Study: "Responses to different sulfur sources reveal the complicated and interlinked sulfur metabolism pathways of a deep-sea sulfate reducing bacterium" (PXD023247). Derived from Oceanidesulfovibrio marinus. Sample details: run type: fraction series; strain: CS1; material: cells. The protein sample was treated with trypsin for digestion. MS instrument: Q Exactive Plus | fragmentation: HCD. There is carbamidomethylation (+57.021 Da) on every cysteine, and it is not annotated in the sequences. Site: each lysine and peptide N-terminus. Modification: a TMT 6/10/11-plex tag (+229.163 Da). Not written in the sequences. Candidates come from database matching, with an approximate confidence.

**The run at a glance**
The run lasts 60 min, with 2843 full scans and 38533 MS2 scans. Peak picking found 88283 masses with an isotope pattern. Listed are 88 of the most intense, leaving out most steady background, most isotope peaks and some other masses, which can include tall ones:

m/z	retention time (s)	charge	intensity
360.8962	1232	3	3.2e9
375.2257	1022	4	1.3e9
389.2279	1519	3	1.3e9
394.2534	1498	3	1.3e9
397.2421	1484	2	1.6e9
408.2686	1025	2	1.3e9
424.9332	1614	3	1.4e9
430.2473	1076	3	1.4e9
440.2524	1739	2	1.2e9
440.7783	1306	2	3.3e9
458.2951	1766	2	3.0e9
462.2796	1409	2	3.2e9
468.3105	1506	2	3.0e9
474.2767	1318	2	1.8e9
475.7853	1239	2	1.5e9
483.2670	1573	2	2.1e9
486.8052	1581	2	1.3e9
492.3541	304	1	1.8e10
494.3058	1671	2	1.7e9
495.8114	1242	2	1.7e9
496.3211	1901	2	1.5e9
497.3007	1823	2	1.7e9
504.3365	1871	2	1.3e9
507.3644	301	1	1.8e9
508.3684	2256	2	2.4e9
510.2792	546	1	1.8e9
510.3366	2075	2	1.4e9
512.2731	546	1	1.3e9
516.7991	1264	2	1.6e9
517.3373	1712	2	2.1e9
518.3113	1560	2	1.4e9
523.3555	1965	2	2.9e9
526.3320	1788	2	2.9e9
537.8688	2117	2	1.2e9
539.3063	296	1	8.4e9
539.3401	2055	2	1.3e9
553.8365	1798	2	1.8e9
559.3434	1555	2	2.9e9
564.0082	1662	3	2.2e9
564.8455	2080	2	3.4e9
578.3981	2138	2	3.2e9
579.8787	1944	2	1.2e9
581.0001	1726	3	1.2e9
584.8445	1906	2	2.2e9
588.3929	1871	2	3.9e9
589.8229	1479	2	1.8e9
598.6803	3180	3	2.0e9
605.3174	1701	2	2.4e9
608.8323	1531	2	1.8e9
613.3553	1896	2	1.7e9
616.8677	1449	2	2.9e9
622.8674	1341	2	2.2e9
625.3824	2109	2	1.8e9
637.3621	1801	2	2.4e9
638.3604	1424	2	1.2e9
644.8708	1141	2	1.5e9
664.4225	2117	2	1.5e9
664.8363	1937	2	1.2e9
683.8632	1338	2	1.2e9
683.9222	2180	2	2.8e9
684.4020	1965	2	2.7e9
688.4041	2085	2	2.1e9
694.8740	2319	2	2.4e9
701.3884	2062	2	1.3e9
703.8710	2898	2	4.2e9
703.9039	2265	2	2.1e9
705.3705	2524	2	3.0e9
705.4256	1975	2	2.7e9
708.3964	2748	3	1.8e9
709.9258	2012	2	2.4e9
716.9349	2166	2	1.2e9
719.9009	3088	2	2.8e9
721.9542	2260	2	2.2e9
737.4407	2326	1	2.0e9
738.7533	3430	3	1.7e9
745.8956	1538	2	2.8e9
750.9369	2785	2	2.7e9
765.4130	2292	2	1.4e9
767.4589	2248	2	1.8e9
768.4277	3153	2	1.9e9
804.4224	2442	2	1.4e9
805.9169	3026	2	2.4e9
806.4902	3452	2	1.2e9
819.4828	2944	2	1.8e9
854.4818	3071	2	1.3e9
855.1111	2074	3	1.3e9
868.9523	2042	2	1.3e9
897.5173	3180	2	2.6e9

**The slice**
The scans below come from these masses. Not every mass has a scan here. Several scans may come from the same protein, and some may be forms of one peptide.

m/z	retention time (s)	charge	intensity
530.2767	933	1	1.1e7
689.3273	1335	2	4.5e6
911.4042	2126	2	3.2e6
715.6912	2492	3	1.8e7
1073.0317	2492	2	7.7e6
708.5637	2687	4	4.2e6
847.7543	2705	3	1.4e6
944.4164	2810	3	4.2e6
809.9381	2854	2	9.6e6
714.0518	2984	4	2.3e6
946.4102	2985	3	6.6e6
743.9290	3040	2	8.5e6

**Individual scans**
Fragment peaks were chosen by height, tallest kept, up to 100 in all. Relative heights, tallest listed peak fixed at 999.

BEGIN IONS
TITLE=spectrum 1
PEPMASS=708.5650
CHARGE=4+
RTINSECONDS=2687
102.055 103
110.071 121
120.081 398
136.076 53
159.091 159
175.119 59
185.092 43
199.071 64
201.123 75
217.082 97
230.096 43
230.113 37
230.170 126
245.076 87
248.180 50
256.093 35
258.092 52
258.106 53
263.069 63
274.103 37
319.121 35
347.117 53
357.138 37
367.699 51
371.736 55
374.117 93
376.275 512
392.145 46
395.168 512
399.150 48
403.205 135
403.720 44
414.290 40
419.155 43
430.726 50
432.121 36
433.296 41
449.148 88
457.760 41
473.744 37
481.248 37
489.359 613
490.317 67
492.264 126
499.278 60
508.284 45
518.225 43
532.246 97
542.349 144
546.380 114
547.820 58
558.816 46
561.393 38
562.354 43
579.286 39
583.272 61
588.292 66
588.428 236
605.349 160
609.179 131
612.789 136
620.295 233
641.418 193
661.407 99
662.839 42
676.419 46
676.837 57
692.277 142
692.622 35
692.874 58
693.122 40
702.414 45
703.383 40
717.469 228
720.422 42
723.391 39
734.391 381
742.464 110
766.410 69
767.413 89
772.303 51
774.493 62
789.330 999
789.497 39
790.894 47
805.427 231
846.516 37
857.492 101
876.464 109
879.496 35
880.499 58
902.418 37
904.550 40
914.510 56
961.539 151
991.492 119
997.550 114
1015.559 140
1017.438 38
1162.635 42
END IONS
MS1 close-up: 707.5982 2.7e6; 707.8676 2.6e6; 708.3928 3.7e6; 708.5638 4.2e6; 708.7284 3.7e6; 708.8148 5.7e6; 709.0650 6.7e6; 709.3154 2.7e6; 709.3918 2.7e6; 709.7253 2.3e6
Ranking:
1) FDIEAADTTQCWM[Oxidation]DIPCEGGNR, probability 99%
Source protein: Adenylyl-sulfate reductase subunit beta (aprB, A0A6P1ZM66)
Ions assigned:
- E immonium, 102.055
- F immonium, 120.081
- W immonium, 159.091
- y1, 175.119
- cleaved tag, 230.170
- internal AAD, 258.106
- y7²⁺, 395.168
- y4, 403.205
- internal WM[Oxidation]D, 449.148
- b2, 492.264
- y5, 532.246
- b3, 605.349
- internal CWM[Oxidation]D, 609.179
- y6, 692.277
- b4, 734.391
- y7-NH3, 772.303
- y7, 789.330
- b5, 805.427
- b6, 876.464
- y8, 902.418
- b7, 991.492
- y9, 1017.438

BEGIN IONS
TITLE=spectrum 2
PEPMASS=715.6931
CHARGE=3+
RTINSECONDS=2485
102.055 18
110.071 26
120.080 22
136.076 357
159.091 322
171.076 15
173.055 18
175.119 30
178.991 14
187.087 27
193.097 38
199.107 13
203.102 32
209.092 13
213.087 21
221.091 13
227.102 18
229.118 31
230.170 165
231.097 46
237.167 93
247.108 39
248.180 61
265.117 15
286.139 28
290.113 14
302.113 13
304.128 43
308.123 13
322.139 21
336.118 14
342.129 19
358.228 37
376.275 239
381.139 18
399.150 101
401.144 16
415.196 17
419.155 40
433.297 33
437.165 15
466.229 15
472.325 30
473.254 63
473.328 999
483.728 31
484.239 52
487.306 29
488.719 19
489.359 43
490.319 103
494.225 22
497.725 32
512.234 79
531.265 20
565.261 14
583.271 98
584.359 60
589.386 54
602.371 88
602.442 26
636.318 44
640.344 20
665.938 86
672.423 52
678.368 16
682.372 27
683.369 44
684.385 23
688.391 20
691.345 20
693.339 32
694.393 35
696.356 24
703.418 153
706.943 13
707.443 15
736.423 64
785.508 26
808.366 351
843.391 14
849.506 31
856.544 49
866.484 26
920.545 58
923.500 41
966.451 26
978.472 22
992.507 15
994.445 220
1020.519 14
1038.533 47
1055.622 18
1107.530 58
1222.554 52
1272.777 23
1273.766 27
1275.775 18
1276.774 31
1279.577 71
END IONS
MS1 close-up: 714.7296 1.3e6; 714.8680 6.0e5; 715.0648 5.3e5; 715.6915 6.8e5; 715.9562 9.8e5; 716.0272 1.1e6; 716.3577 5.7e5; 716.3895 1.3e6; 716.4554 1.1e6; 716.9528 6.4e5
Ranking:
1) QDYGDWIDGYTEPK, probability 99%
Source protein: ADP-ribosylglycohydrolase family protein (E8L03_07430, A0ABX6NDX8)
Ions assigned:
- E immonium, 102.055
- Y immonium, 136.076
- W immonium, 159.091
- internal GD, 173.055
- internal YG-CO, 193.097
- internal EP-CO, 199.107
- internal TE-CO, 203.102
- internal EP-H2O, 209.092
- internal TE-H2O, 213.087
- internal YG, 221.091
- internal EP, 227.102
- internal ID, 229.118
- cleaved tag, 230.170
- internal TE, 231.097
- y2²⁺, 237.167
- internal YT-H2O, 247.108
- internal YT, 265.117
- internal IDG, 286.139
- internal DW, 302.113
- internal GYT-H2O, 304.128
- internal GYT, 322.139
- internal DYG, 336.118
- b1, 358.228
- y1, 376.275
- internal DWI, 415.196
- internal DGYT, 437.165
- b2, 473.254
- y2, 473.328
- y3-H2O, 584.359
- y3, 602.371
- b3, 636.318
- b4, 693.339
- y4, 703.418
- b5, 808.366
- y5, 866.484
- y6, 923.500
- a6, 966.451
- b6, 994.445
- y7-H2O, 1020.519
- y7, 1038.533
- b7, 1107.530
- b8, 1222.554
- b9, 1279.577

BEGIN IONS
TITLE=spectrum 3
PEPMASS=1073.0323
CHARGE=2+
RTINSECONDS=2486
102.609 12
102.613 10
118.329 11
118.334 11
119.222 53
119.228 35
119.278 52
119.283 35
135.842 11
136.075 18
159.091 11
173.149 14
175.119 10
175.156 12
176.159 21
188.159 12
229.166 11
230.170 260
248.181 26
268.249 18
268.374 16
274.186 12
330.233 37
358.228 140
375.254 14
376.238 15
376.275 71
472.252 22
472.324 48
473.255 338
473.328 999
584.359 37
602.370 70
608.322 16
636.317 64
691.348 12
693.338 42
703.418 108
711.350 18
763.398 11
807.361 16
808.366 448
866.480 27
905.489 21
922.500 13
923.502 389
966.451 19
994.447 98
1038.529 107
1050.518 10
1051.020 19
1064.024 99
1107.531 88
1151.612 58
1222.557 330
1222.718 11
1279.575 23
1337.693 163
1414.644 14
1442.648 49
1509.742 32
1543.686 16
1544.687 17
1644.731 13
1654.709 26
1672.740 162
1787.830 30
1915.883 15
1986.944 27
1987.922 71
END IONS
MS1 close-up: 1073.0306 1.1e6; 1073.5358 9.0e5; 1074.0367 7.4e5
Same neutral mass as scan 2, in a different charge state and at about the same time. Shared peaks include that scan's b9, y1, y2, y3, y4, y5, y6 and y7.
Ranking:
1) QDYGDWIDGYTEPK, probability 99%
Source protein: ADP-ribosylglycohydrolase family protein (E8L03_07430, A0ABX6NDX8)
Ions assigned:
- Y immonium, 136.075
- W immonium, 159.091
- cleaved tag, 230.170
- a1, 330.233
- b1, 358.228
- y1, 376.275
- b2, 473.255
- y2, 473.328
- y3-H2O, 584.359
- y3, 602.370
- a3, 608.322
- b3, 636.317
- b4, 693.338
- y4, 703.418
- b5, 808.366
- y5, 866.480
- y6-H2O, 905.489
- y6, 923.502
- a6, 966.451
- b6, 994.447
- y7, 1038.529
- p-H2O²⁺, 1064.024
- b7, 1107.531
- y8, 1151.612
- b8, 1222.557
- b9, 1279.575
- y9, 1337.693
- a10, 1414.644
- b10, 1442.648
- y11, 1509.742
- b11, 1543.686
- b11 isotope, 1544.687
- a12, 1644.731
- b12-H2O, 1654.709
- b12, 1672.740
- y13, 1787.830

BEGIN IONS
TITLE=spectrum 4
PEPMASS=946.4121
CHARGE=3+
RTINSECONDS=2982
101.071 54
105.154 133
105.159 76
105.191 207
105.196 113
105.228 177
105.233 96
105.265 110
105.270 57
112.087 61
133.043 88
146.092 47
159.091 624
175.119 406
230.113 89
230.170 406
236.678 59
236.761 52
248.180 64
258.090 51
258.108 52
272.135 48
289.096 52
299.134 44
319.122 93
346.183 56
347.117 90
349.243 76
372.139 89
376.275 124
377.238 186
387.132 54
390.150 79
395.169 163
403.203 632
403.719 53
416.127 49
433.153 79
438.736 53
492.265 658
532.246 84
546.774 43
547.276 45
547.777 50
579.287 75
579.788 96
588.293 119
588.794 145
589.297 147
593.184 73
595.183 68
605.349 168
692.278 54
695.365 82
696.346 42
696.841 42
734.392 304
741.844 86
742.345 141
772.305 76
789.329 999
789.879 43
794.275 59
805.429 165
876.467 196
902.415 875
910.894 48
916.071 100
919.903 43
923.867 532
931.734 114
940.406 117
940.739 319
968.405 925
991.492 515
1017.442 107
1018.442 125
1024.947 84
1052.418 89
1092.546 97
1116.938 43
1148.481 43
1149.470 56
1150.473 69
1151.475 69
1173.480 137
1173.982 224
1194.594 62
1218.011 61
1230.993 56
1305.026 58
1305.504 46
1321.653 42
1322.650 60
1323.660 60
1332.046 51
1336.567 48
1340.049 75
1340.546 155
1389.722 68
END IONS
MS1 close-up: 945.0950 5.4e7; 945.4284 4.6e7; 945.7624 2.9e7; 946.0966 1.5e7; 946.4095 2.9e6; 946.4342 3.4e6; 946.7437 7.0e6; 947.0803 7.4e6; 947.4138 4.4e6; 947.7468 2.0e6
Ranking: unknown

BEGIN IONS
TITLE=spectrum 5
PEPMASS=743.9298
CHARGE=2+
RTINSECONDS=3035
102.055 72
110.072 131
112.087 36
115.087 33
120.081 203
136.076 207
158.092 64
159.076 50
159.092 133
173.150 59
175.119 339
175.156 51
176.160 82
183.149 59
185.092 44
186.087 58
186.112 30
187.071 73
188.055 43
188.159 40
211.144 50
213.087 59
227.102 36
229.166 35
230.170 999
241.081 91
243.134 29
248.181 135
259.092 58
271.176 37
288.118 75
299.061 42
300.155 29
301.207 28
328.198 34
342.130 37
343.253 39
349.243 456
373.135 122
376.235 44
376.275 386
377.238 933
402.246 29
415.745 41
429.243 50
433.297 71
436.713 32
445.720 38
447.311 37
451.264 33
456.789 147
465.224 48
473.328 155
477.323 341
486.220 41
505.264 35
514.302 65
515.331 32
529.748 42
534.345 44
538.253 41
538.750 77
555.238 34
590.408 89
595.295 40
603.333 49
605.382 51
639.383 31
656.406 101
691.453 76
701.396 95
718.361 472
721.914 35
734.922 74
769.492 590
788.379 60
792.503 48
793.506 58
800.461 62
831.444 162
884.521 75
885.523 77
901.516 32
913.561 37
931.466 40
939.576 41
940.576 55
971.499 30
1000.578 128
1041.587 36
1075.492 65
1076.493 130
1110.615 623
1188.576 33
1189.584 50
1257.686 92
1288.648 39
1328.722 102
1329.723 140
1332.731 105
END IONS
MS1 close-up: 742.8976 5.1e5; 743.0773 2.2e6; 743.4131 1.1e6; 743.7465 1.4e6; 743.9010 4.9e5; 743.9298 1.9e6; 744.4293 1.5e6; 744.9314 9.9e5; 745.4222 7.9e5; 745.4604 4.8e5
Ranking:
1) FPEDLPLTGLR, probability 99%
Source protein: Glycosyltransferase family 2 protein (E8L03_01825, A0ABX6NAX5)
Ions assigned:
- E immonium, 102.055
- R-NH3 immonium, 112.087
- F immonium, 120.081
- y1-NH3, 158.092
- y1, 175.119
- cleaved tag, 230.170
- y2-NH3, 271.176
- y3-NH3, 328.198
- internal PED, 342.130
- a1, 349.243
- b1, 377.238
- y4-NH3, 429.243
- b3, 603.333
- y6-NH3, 639.383
- y6, 656.406
- b4, 718.361
- p-H2O²⁺, 734.922
- y7, 769.492
- b5, 831.444
- y8, 884.521
- y8 isotope, 885.523
- b7, 1041.587
- y10, 1110.615
Probably mixed in: AM[Oxidation]GPGETGELVFTTLTK/3 at m/z 742.74, with y1 376.275, y2 477.323, b3 505.264, y3 590.408, y4 691.453, b6 788.379, y5 792.503, y6 939.576, b9 1075.492, b10 1188.576

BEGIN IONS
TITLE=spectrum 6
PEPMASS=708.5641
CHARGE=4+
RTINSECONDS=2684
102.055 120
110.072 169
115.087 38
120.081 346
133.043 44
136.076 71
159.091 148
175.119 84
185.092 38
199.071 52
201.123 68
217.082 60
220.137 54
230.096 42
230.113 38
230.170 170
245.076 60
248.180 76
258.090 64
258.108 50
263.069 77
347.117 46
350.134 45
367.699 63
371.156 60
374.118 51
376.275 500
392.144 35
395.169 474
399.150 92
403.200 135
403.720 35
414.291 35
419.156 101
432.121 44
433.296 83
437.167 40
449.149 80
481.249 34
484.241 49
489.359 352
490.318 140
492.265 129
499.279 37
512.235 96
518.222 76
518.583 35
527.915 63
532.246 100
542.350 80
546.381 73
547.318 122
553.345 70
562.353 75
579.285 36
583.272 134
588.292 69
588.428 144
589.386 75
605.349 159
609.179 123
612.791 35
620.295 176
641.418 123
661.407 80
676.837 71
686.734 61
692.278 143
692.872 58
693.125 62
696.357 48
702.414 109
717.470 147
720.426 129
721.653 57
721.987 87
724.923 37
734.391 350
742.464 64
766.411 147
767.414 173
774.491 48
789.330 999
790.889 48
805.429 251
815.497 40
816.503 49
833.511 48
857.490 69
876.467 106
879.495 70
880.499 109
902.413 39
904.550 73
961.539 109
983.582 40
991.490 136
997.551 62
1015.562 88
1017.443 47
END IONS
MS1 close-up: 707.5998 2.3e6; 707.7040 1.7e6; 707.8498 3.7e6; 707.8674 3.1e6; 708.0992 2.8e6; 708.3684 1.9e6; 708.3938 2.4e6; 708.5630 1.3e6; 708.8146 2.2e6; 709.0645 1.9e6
Same precursor as scan 1 and at about the same time. The peaks in common include that scan's y1, y4, y5, y6, y7, y7²⁺, y8 and y9.
Ranking:
1) FDIEAADTTQCWM[Oxidation]DIPCEGGNR, probability 99%
Source protein: Adenylyl-sulfate reductase subunit beta (aprB, A0A6P1ZM66)
Ions assigned:
- E immonium, 102.055
- F immonium, 120.081
- C(cam) immonium, 133.043
- W immonium, 159.091
- y1, 175.119
- cleaved tag, 230.170
- internal AAD, 258.108
- y7²⁺, 395.169
- y4, 403.200
- internal WM[Oxidation]D, 449.149
- b2, 492.265
- y5, 532.246
- b3, 605.349
- internal CWM[Oxidation]D, 609.179
- y6, 692.278
- b4, 734.391
- y7, 789.330
- b5, 805.429
- b6, 876.467
- y8, 902.413
- b7, 991.490
- y9, 1017.443

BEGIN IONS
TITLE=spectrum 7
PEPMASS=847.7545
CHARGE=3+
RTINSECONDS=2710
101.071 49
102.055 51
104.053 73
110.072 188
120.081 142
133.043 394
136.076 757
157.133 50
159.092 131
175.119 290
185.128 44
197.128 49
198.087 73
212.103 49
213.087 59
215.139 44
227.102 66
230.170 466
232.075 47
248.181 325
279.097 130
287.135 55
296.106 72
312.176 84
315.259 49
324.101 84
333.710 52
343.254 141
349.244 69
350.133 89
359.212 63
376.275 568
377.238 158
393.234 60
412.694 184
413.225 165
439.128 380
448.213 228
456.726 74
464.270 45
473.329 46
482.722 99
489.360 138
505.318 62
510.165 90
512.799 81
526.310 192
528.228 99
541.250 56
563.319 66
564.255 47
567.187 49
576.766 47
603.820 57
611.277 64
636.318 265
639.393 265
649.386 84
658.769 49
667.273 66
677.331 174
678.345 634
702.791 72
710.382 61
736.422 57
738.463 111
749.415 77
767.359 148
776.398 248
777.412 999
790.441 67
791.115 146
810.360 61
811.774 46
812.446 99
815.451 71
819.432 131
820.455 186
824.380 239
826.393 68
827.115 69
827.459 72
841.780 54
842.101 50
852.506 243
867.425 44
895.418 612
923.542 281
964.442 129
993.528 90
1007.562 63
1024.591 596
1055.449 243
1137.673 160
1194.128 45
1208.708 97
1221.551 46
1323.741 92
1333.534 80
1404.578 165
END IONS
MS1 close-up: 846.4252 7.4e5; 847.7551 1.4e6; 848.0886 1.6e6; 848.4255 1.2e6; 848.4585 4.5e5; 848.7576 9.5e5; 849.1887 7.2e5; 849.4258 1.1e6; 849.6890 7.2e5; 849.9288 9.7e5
Ranking:
1) YAGDMGACYDAITANVILTHR, probability 99%
Source protein: ADP-ribosylglycohydrolase family protein (E8L03_07430, A0ABX6NDX8)
Ions assigned:
- M immonium, 104.053
- H immonium, 110.072
- C(cam) immonium, 133.043
- Y immonium, 136.076
- y1, 175.119
- cleaved tag, 230.170
- internal TAN, 287.135
- y2, 312.176
- internal YDA, 350.133
- b1, 393.234
- y3, 413.225
- internal CYD, 439.128
- b2, 464.270
- internal ACYD, 510.165
- y9²⁺, 512.799
- y4, 526.310
- b4, 636.318
- y5, 639.393
- y6, 738.463
- b5, 767.359
- b6, 824.380
- y7, 852.506
- a7, 867.425
- b7, 895.418
- y8, 923.542
- y9-NH3, 1007.562
- y9, 1024.591
- b8, 1055.449
- y10, 1137.673
- y11, 1208.708
- y12, 1323.741
- b10, 1333.534
- b11, 1404.578

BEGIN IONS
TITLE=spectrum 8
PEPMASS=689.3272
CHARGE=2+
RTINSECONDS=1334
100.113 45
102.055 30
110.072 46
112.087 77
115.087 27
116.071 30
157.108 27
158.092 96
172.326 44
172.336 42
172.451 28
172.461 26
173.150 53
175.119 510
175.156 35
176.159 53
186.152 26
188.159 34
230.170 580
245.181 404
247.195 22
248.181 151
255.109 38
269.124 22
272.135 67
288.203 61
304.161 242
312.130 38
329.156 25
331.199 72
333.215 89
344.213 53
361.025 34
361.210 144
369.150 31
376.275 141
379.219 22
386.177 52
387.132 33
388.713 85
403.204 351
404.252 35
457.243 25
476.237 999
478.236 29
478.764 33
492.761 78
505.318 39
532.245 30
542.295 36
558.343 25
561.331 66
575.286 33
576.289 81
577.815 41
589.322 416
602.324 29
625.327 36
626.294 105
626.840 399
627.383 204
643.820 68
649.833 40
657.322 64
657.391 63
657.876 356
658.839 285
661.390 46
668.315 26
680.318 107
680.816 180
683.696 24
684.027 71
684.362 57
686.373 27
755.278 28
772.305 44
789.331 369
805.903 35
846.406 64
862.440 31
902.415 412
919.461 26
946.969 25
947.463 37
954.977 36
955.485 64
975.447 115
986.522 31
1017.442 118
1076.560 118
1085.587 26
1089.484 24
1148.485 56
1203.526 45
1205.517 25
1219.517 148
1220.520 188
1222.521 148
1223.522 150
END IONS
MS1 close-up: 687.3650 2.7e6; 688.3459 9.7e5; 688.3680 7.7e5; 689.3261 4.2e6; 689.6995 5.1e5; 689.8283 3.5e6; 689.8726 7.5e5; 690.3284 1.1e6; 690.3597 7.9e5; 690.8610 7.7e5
Relative to scan 6, the neutral mass is about 1453.59 Da lighter. Shared peaks include scan 6's y1, y4, y5, y7, y8 and y9.
Ranking:
1) MDIPCEGGNR, probability 99%
Source protein: Adenylyl-sulfate reductase subunit beta (aprB, A0A6P1ZM66)
Ions assigned:
- E immonium, 102.055
- R-NH3 immonium, 112.087
- y1-H2O, 157.108
- y1-NH3, 158.092
- y1, 175.119
- cleaved tag, 230.170
- y2-NH3, 272.135
- y3-NH3, 329.156
- a1, 333.215
- b1, 361.210
- y4-NH3, 386.177
- internal PCE, 387.132
- y4, 403.204
- b2, 476.237
- y5, 532.245
- a3, 561.331
- b3, 589.322
- p-H2O²⁺, 680.318
- p-NH3²⁺, 680.816
- b4, 686.373
- y7-NH3, 772.305
- y7, 789.331
- b5, 846.406
- y8, 902.415
- b6, 975.447
- y9, 1017.442
- b8, 1089.484
- b9, 1203.526

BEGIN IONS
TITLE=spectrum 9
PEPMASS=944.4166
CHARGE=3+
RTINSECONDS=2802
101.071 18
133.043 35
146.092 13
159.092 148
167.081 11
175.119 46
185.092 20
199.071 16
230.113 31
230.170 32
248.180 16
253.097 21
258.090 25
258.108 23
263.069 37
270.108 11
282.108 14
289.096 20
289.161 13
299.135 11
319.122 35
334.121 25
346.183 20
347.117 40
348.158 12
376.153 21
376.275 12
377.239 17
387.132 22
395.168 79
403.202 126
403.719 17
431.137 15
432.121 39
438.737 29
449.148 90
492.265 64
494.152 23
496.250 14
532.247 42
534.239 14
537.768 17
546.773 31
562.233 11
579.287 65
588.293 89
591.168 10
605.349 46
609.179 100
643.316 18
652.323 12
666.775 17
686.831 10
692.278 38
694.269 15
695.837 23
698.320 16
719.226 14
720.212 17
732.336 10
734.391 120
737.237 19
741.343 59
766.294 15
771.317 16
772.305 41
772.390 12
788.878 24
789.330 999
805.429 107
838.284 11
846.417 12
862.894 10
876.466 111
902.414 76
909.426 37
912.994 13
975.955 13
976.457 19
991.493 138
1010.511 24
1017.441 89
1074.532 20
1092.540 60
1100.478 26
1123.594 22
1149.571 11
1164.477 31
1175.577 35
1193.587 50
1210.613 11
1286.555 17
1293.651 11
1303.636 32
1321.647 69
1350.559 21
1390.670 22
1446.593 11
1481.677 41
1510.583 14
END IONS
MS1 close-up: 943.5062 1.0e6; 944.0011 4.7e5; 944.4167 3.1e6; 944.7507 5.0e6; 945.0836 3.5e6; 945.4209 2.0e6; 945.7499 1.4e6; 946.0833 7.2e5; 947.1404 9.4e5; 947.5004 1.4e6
Same neutral mass as scan 6, at another charge, but 2 min later. The peaks in common include that scan's y1, y4, y5, y6, y7, y7²⁺, y8 and y9.
Ranking:
1) FDIEAADTTQCWM[Oxidation]DIPCEGGNR, probability 99%
Source protein: Adenylyl-sulfate reductase subunit beta (aprB, A0A6P1ZM66)
Ions assigned:
- Q immonium, 101.071
- C(cam) immonium, 133.043
- W immonium, 159.092
- y1, 175.119
- internal TQ, 230.113
- cleaved tag, 230.170
- internal PC, 258.090
- internal AAD, 258.108
- internal M[Oxidation]D, 263.069
- internal QC, 289.096
- y2, 289.161
- internal CW-CO, 319.122
- internal WM[Oxidation], 334.121
- y3, 346.183
- internal CW, 347.117
- internal M[Oxidation]DI, 376.153
- b1, 377.239
- internal PCE, 387.132
- y7²⁺, 395.168
- y4, 403.202
- internal WM[Oxidation]D, 449.148
- b2, 492.265
- internal CWM[Oxidation], 494.152
- y5, 532.247
- internal WM[Oxidation]DI, 562.233
- b3, 605.349
- internal CWM[Oxidation]D, 609.179
- y11-H2O²⁺, 666.775
- y6, 692.278
- b4, 734.391
- y7-H2O, 771.317
- y7-NH3, 772.305
- y7, 789.330
- b5, 805.429
- b6, 876.466
- y8, 902.414
- b7, 991.493
- y9, 1017.441
- b8-H2O, 1074.532
- b8, 1092.540
- y10-CH4SO, 1100.478
- y10, 1164.477
- b9-H2O, 1175.577
- b9, 1193.587
- y11-CH4SO, 1286.555
- a10, 1293.651
- b10-H2O, 1303.636
- b10, 1321.647
- y11, 1350.559
- y12-CH4SO, 1446.593
- b11, 1481.677
- y12, 1510.583

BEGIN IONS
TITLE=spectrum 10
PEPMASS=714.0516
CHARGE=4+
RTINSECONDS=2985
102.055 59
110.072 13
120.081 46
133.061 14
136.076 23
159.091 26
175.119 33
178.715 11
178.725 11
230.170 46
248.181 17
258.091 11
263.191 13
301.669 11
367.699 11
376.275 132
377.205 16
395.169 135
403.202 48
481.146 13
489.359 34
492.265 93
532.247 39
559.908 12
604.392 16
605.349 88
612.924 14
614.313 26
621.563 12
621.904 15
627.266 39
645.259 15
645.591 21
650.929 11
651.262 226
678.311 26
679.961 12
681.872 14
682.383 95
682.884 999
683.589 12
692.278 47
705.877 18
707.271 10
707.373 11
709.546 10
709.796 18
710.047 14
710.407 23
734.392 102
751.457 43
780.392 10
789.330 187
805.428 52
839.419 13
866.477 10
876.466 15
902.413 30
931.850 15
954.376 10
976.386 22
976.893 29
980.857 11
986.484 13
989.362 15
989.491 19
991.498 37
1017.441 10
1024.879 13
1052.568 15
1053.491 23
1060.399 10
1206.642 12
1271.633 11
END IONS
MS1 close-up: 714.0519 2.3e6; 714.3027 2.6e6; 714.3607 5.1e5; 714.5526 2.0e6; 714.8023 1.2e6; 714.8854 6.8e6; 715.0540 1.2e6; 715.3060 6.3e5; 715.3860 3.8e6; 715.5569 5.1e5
Relative to scan 1, the neutral mass is about 21.95 Da heavier. The peaks in common include that scan's b7, y1, y4, y5, y6, y7, y7²⁺ and y8.
Ranking:
1) FDIEAADTTQCWMDIPCEGGNR with a calcium ion in place of two protons (+37.947 Da) (unlocalised), probability 90%
Source protein: Adenylyl-sulfate reductase subunit beta (aprB, A0A6P1ZM66)
Ions assigned:
- E immonium, 102.055
- F immonium, 120.081
- W immonium, 159.091
- y1, 175.119
- cleaved tag, 230.170
- y7²⁺, 395.169
- y4, 403.202
- b2, 492.265
- y5, 532.247
- b3, 605.349
- y6, 692.278
- p-H2O⁴⁺, 709.546
- p-NH3⁴⁺, 709.796
- p-NH3⁴⁺ isotope, 710.047
- b4, 734.392
- y7, 789.330
- b5, 805.428
- b6, 876.466
- y8, 902.413
- y15²⁺, 931.850
- y16-NH3²⁺, 980.857
- y16²⁺, 989.362
- b7, 991.498
- y17²⁺, 1024.879
- y18²⁺, 1060.399

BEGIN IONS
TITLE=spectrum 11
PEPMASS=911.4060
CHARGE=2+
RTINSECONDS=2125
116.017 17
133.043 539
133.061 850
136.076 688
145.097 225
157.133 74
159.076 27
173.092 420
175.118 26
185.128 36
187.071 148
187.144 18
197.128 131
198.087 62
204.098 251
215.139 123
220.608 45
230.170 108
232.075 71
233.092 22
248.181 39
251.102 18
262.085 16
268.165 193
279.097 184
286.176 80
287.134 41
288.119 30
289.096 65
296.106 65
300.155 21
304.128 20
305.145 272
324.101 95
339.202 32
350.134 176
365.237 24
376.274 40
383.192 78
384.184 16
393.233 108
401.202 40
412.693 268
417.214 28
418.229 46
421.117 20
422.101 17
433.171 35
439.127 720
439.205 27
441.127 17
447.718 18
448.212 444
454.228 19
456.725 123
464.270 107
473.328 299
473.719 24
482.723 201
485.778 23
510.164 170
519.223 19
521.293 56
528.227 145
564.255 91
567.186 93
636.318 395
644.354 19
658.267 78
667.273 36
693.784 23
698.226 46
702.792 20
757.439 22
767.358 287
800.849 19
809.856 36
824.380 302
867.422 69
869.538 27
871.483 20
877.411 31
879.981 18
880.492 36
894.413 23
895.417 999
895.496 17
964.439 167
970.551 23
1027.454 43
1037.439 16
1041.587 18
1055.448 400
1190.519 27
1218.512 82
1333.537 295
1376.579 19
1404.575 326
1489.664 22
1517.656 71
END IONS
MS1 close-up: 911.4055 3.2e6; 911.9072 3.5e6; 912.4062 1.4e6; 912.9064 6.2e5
Relative to scan 7, the neutral mass is about 719.44 Da lighter. The peaks in common include that scan's b2, b4, b5, b6, b7, b8, b10 and b11. Shifted by that mass: scan 7's y7 to 133.061 (y1 here), y8 to 204.098 (y2 here), y9 to 305.145 (y3 here), y10 to 418.229 (y4 here).
Ranking:
1) YAGDMGACYDAITAN, probability 99%
Source protein: ADP-ribosylglycohydrolase family protein (E8L03_07430, A0ABX6NDX8)
Ions assigned:
- C(cam) immonium, 133.043
- y1, 133.061
- Y immonium, 136.076
- internal TA-CO, 145.097
- internal AI-CO, 157.133
- internal TA, 173.092
- internal AI, 185.128
- y2-NH3, 187.071
- internal IT-CO, 187.144
- internal IT-H2O, 197.128
- y2, 204.098
- internal IT, 215.139
- cleaved tag, 230.170
- internal AC, 232.075
- internal YD-CO, 251.102
- internal AIT-H2O, 268.165
- internal YD, 279.097
- internal AIT, 286.176
- y3-H2O, 287.134
- y3-NH3, 288.119
- internal GAC, 289.096
- internal CY-CO, 296.106
- internal DAI, 300.155
- y3, 305.145
- internal CY, 324.101
- internal YDA, 350.134
- a1, 365.237
- b1, 393.233
- y4-NH3, 401.202
- y4, 418.229
- internal CYD, 439.127
- b2, 464.270
- internal ACYD, 510.164
- b3, 521.293
- b4, 636.318
- b5, 767.358
- b6, 824.380
- a7, 867.422
- b7-H2O, 877.411
- b7, 895.417
- a8, 1027.454
- b8-H2O, 1037.439
- b8, 1055.448
- a9, 1190.519
- b9, 1218.512
- b10, 1333.537
- a11, 1376.579
- b11, 1404.575
- a12, 1489.664
- b12, 1517.656

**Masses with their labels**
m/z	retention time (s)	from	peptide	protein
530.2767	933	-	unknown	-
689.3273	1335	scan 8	MDIPCEGGNR	aprB
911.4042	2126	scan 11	YAGDMGACYDAITAN	ADP-ribosylglycohydrolase family protein (A0ABX6NDX8)
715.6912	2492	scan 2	QDYGDWIDGYTEPK	ADP-ribosylglycohydrolase family protein (A0ABX6NDX8)
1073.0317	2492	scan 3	QDYGDWIDGYTEPK	ADP-ribosylglycohydrolase family protein (A0ABX6NDX8)
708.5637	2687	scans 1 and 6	FDIEAADTTQCWM[Oxidation]DIPCEGGNR	aprB
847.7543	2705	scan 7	YAGDMGACYDAITANVILTHR	ADP-ribosylglycohydrolase family protein (A0ABX6NDX8)
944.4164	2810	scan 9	FDIEAADTTQCWM[Oxidation]DIPCEGGNR	aprB
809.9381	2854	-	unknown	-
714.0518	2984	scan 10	FDIEAADTTQCWMDIPCEGGNR + a calcium ion in place of two protons (+37.947 Da) (site open)	aprB
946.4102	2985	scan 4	unknown	-
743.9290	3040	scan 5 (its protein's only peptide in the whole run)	FPEDLPLTGLR	Glycosyltransferase family 2 protein (A0ABX6NAX5) (rests on one peptide)

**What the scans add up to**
- Scans 1, 6, 8, 9 and 10: 2 peptides of Adenylyl-sulfate reductase subunit beta (aprB, A0A6P1ZM66). These scans cover residues 146-167 of its 167 residues.
- Scans 2, 3, 7 and 11: 3 peptides of ADP-ribosylglycohydrolase family protein (E8L03_07430, A0ABX6NDX8). These scans cover residues 37-50 and 150-170 of its 340 residues.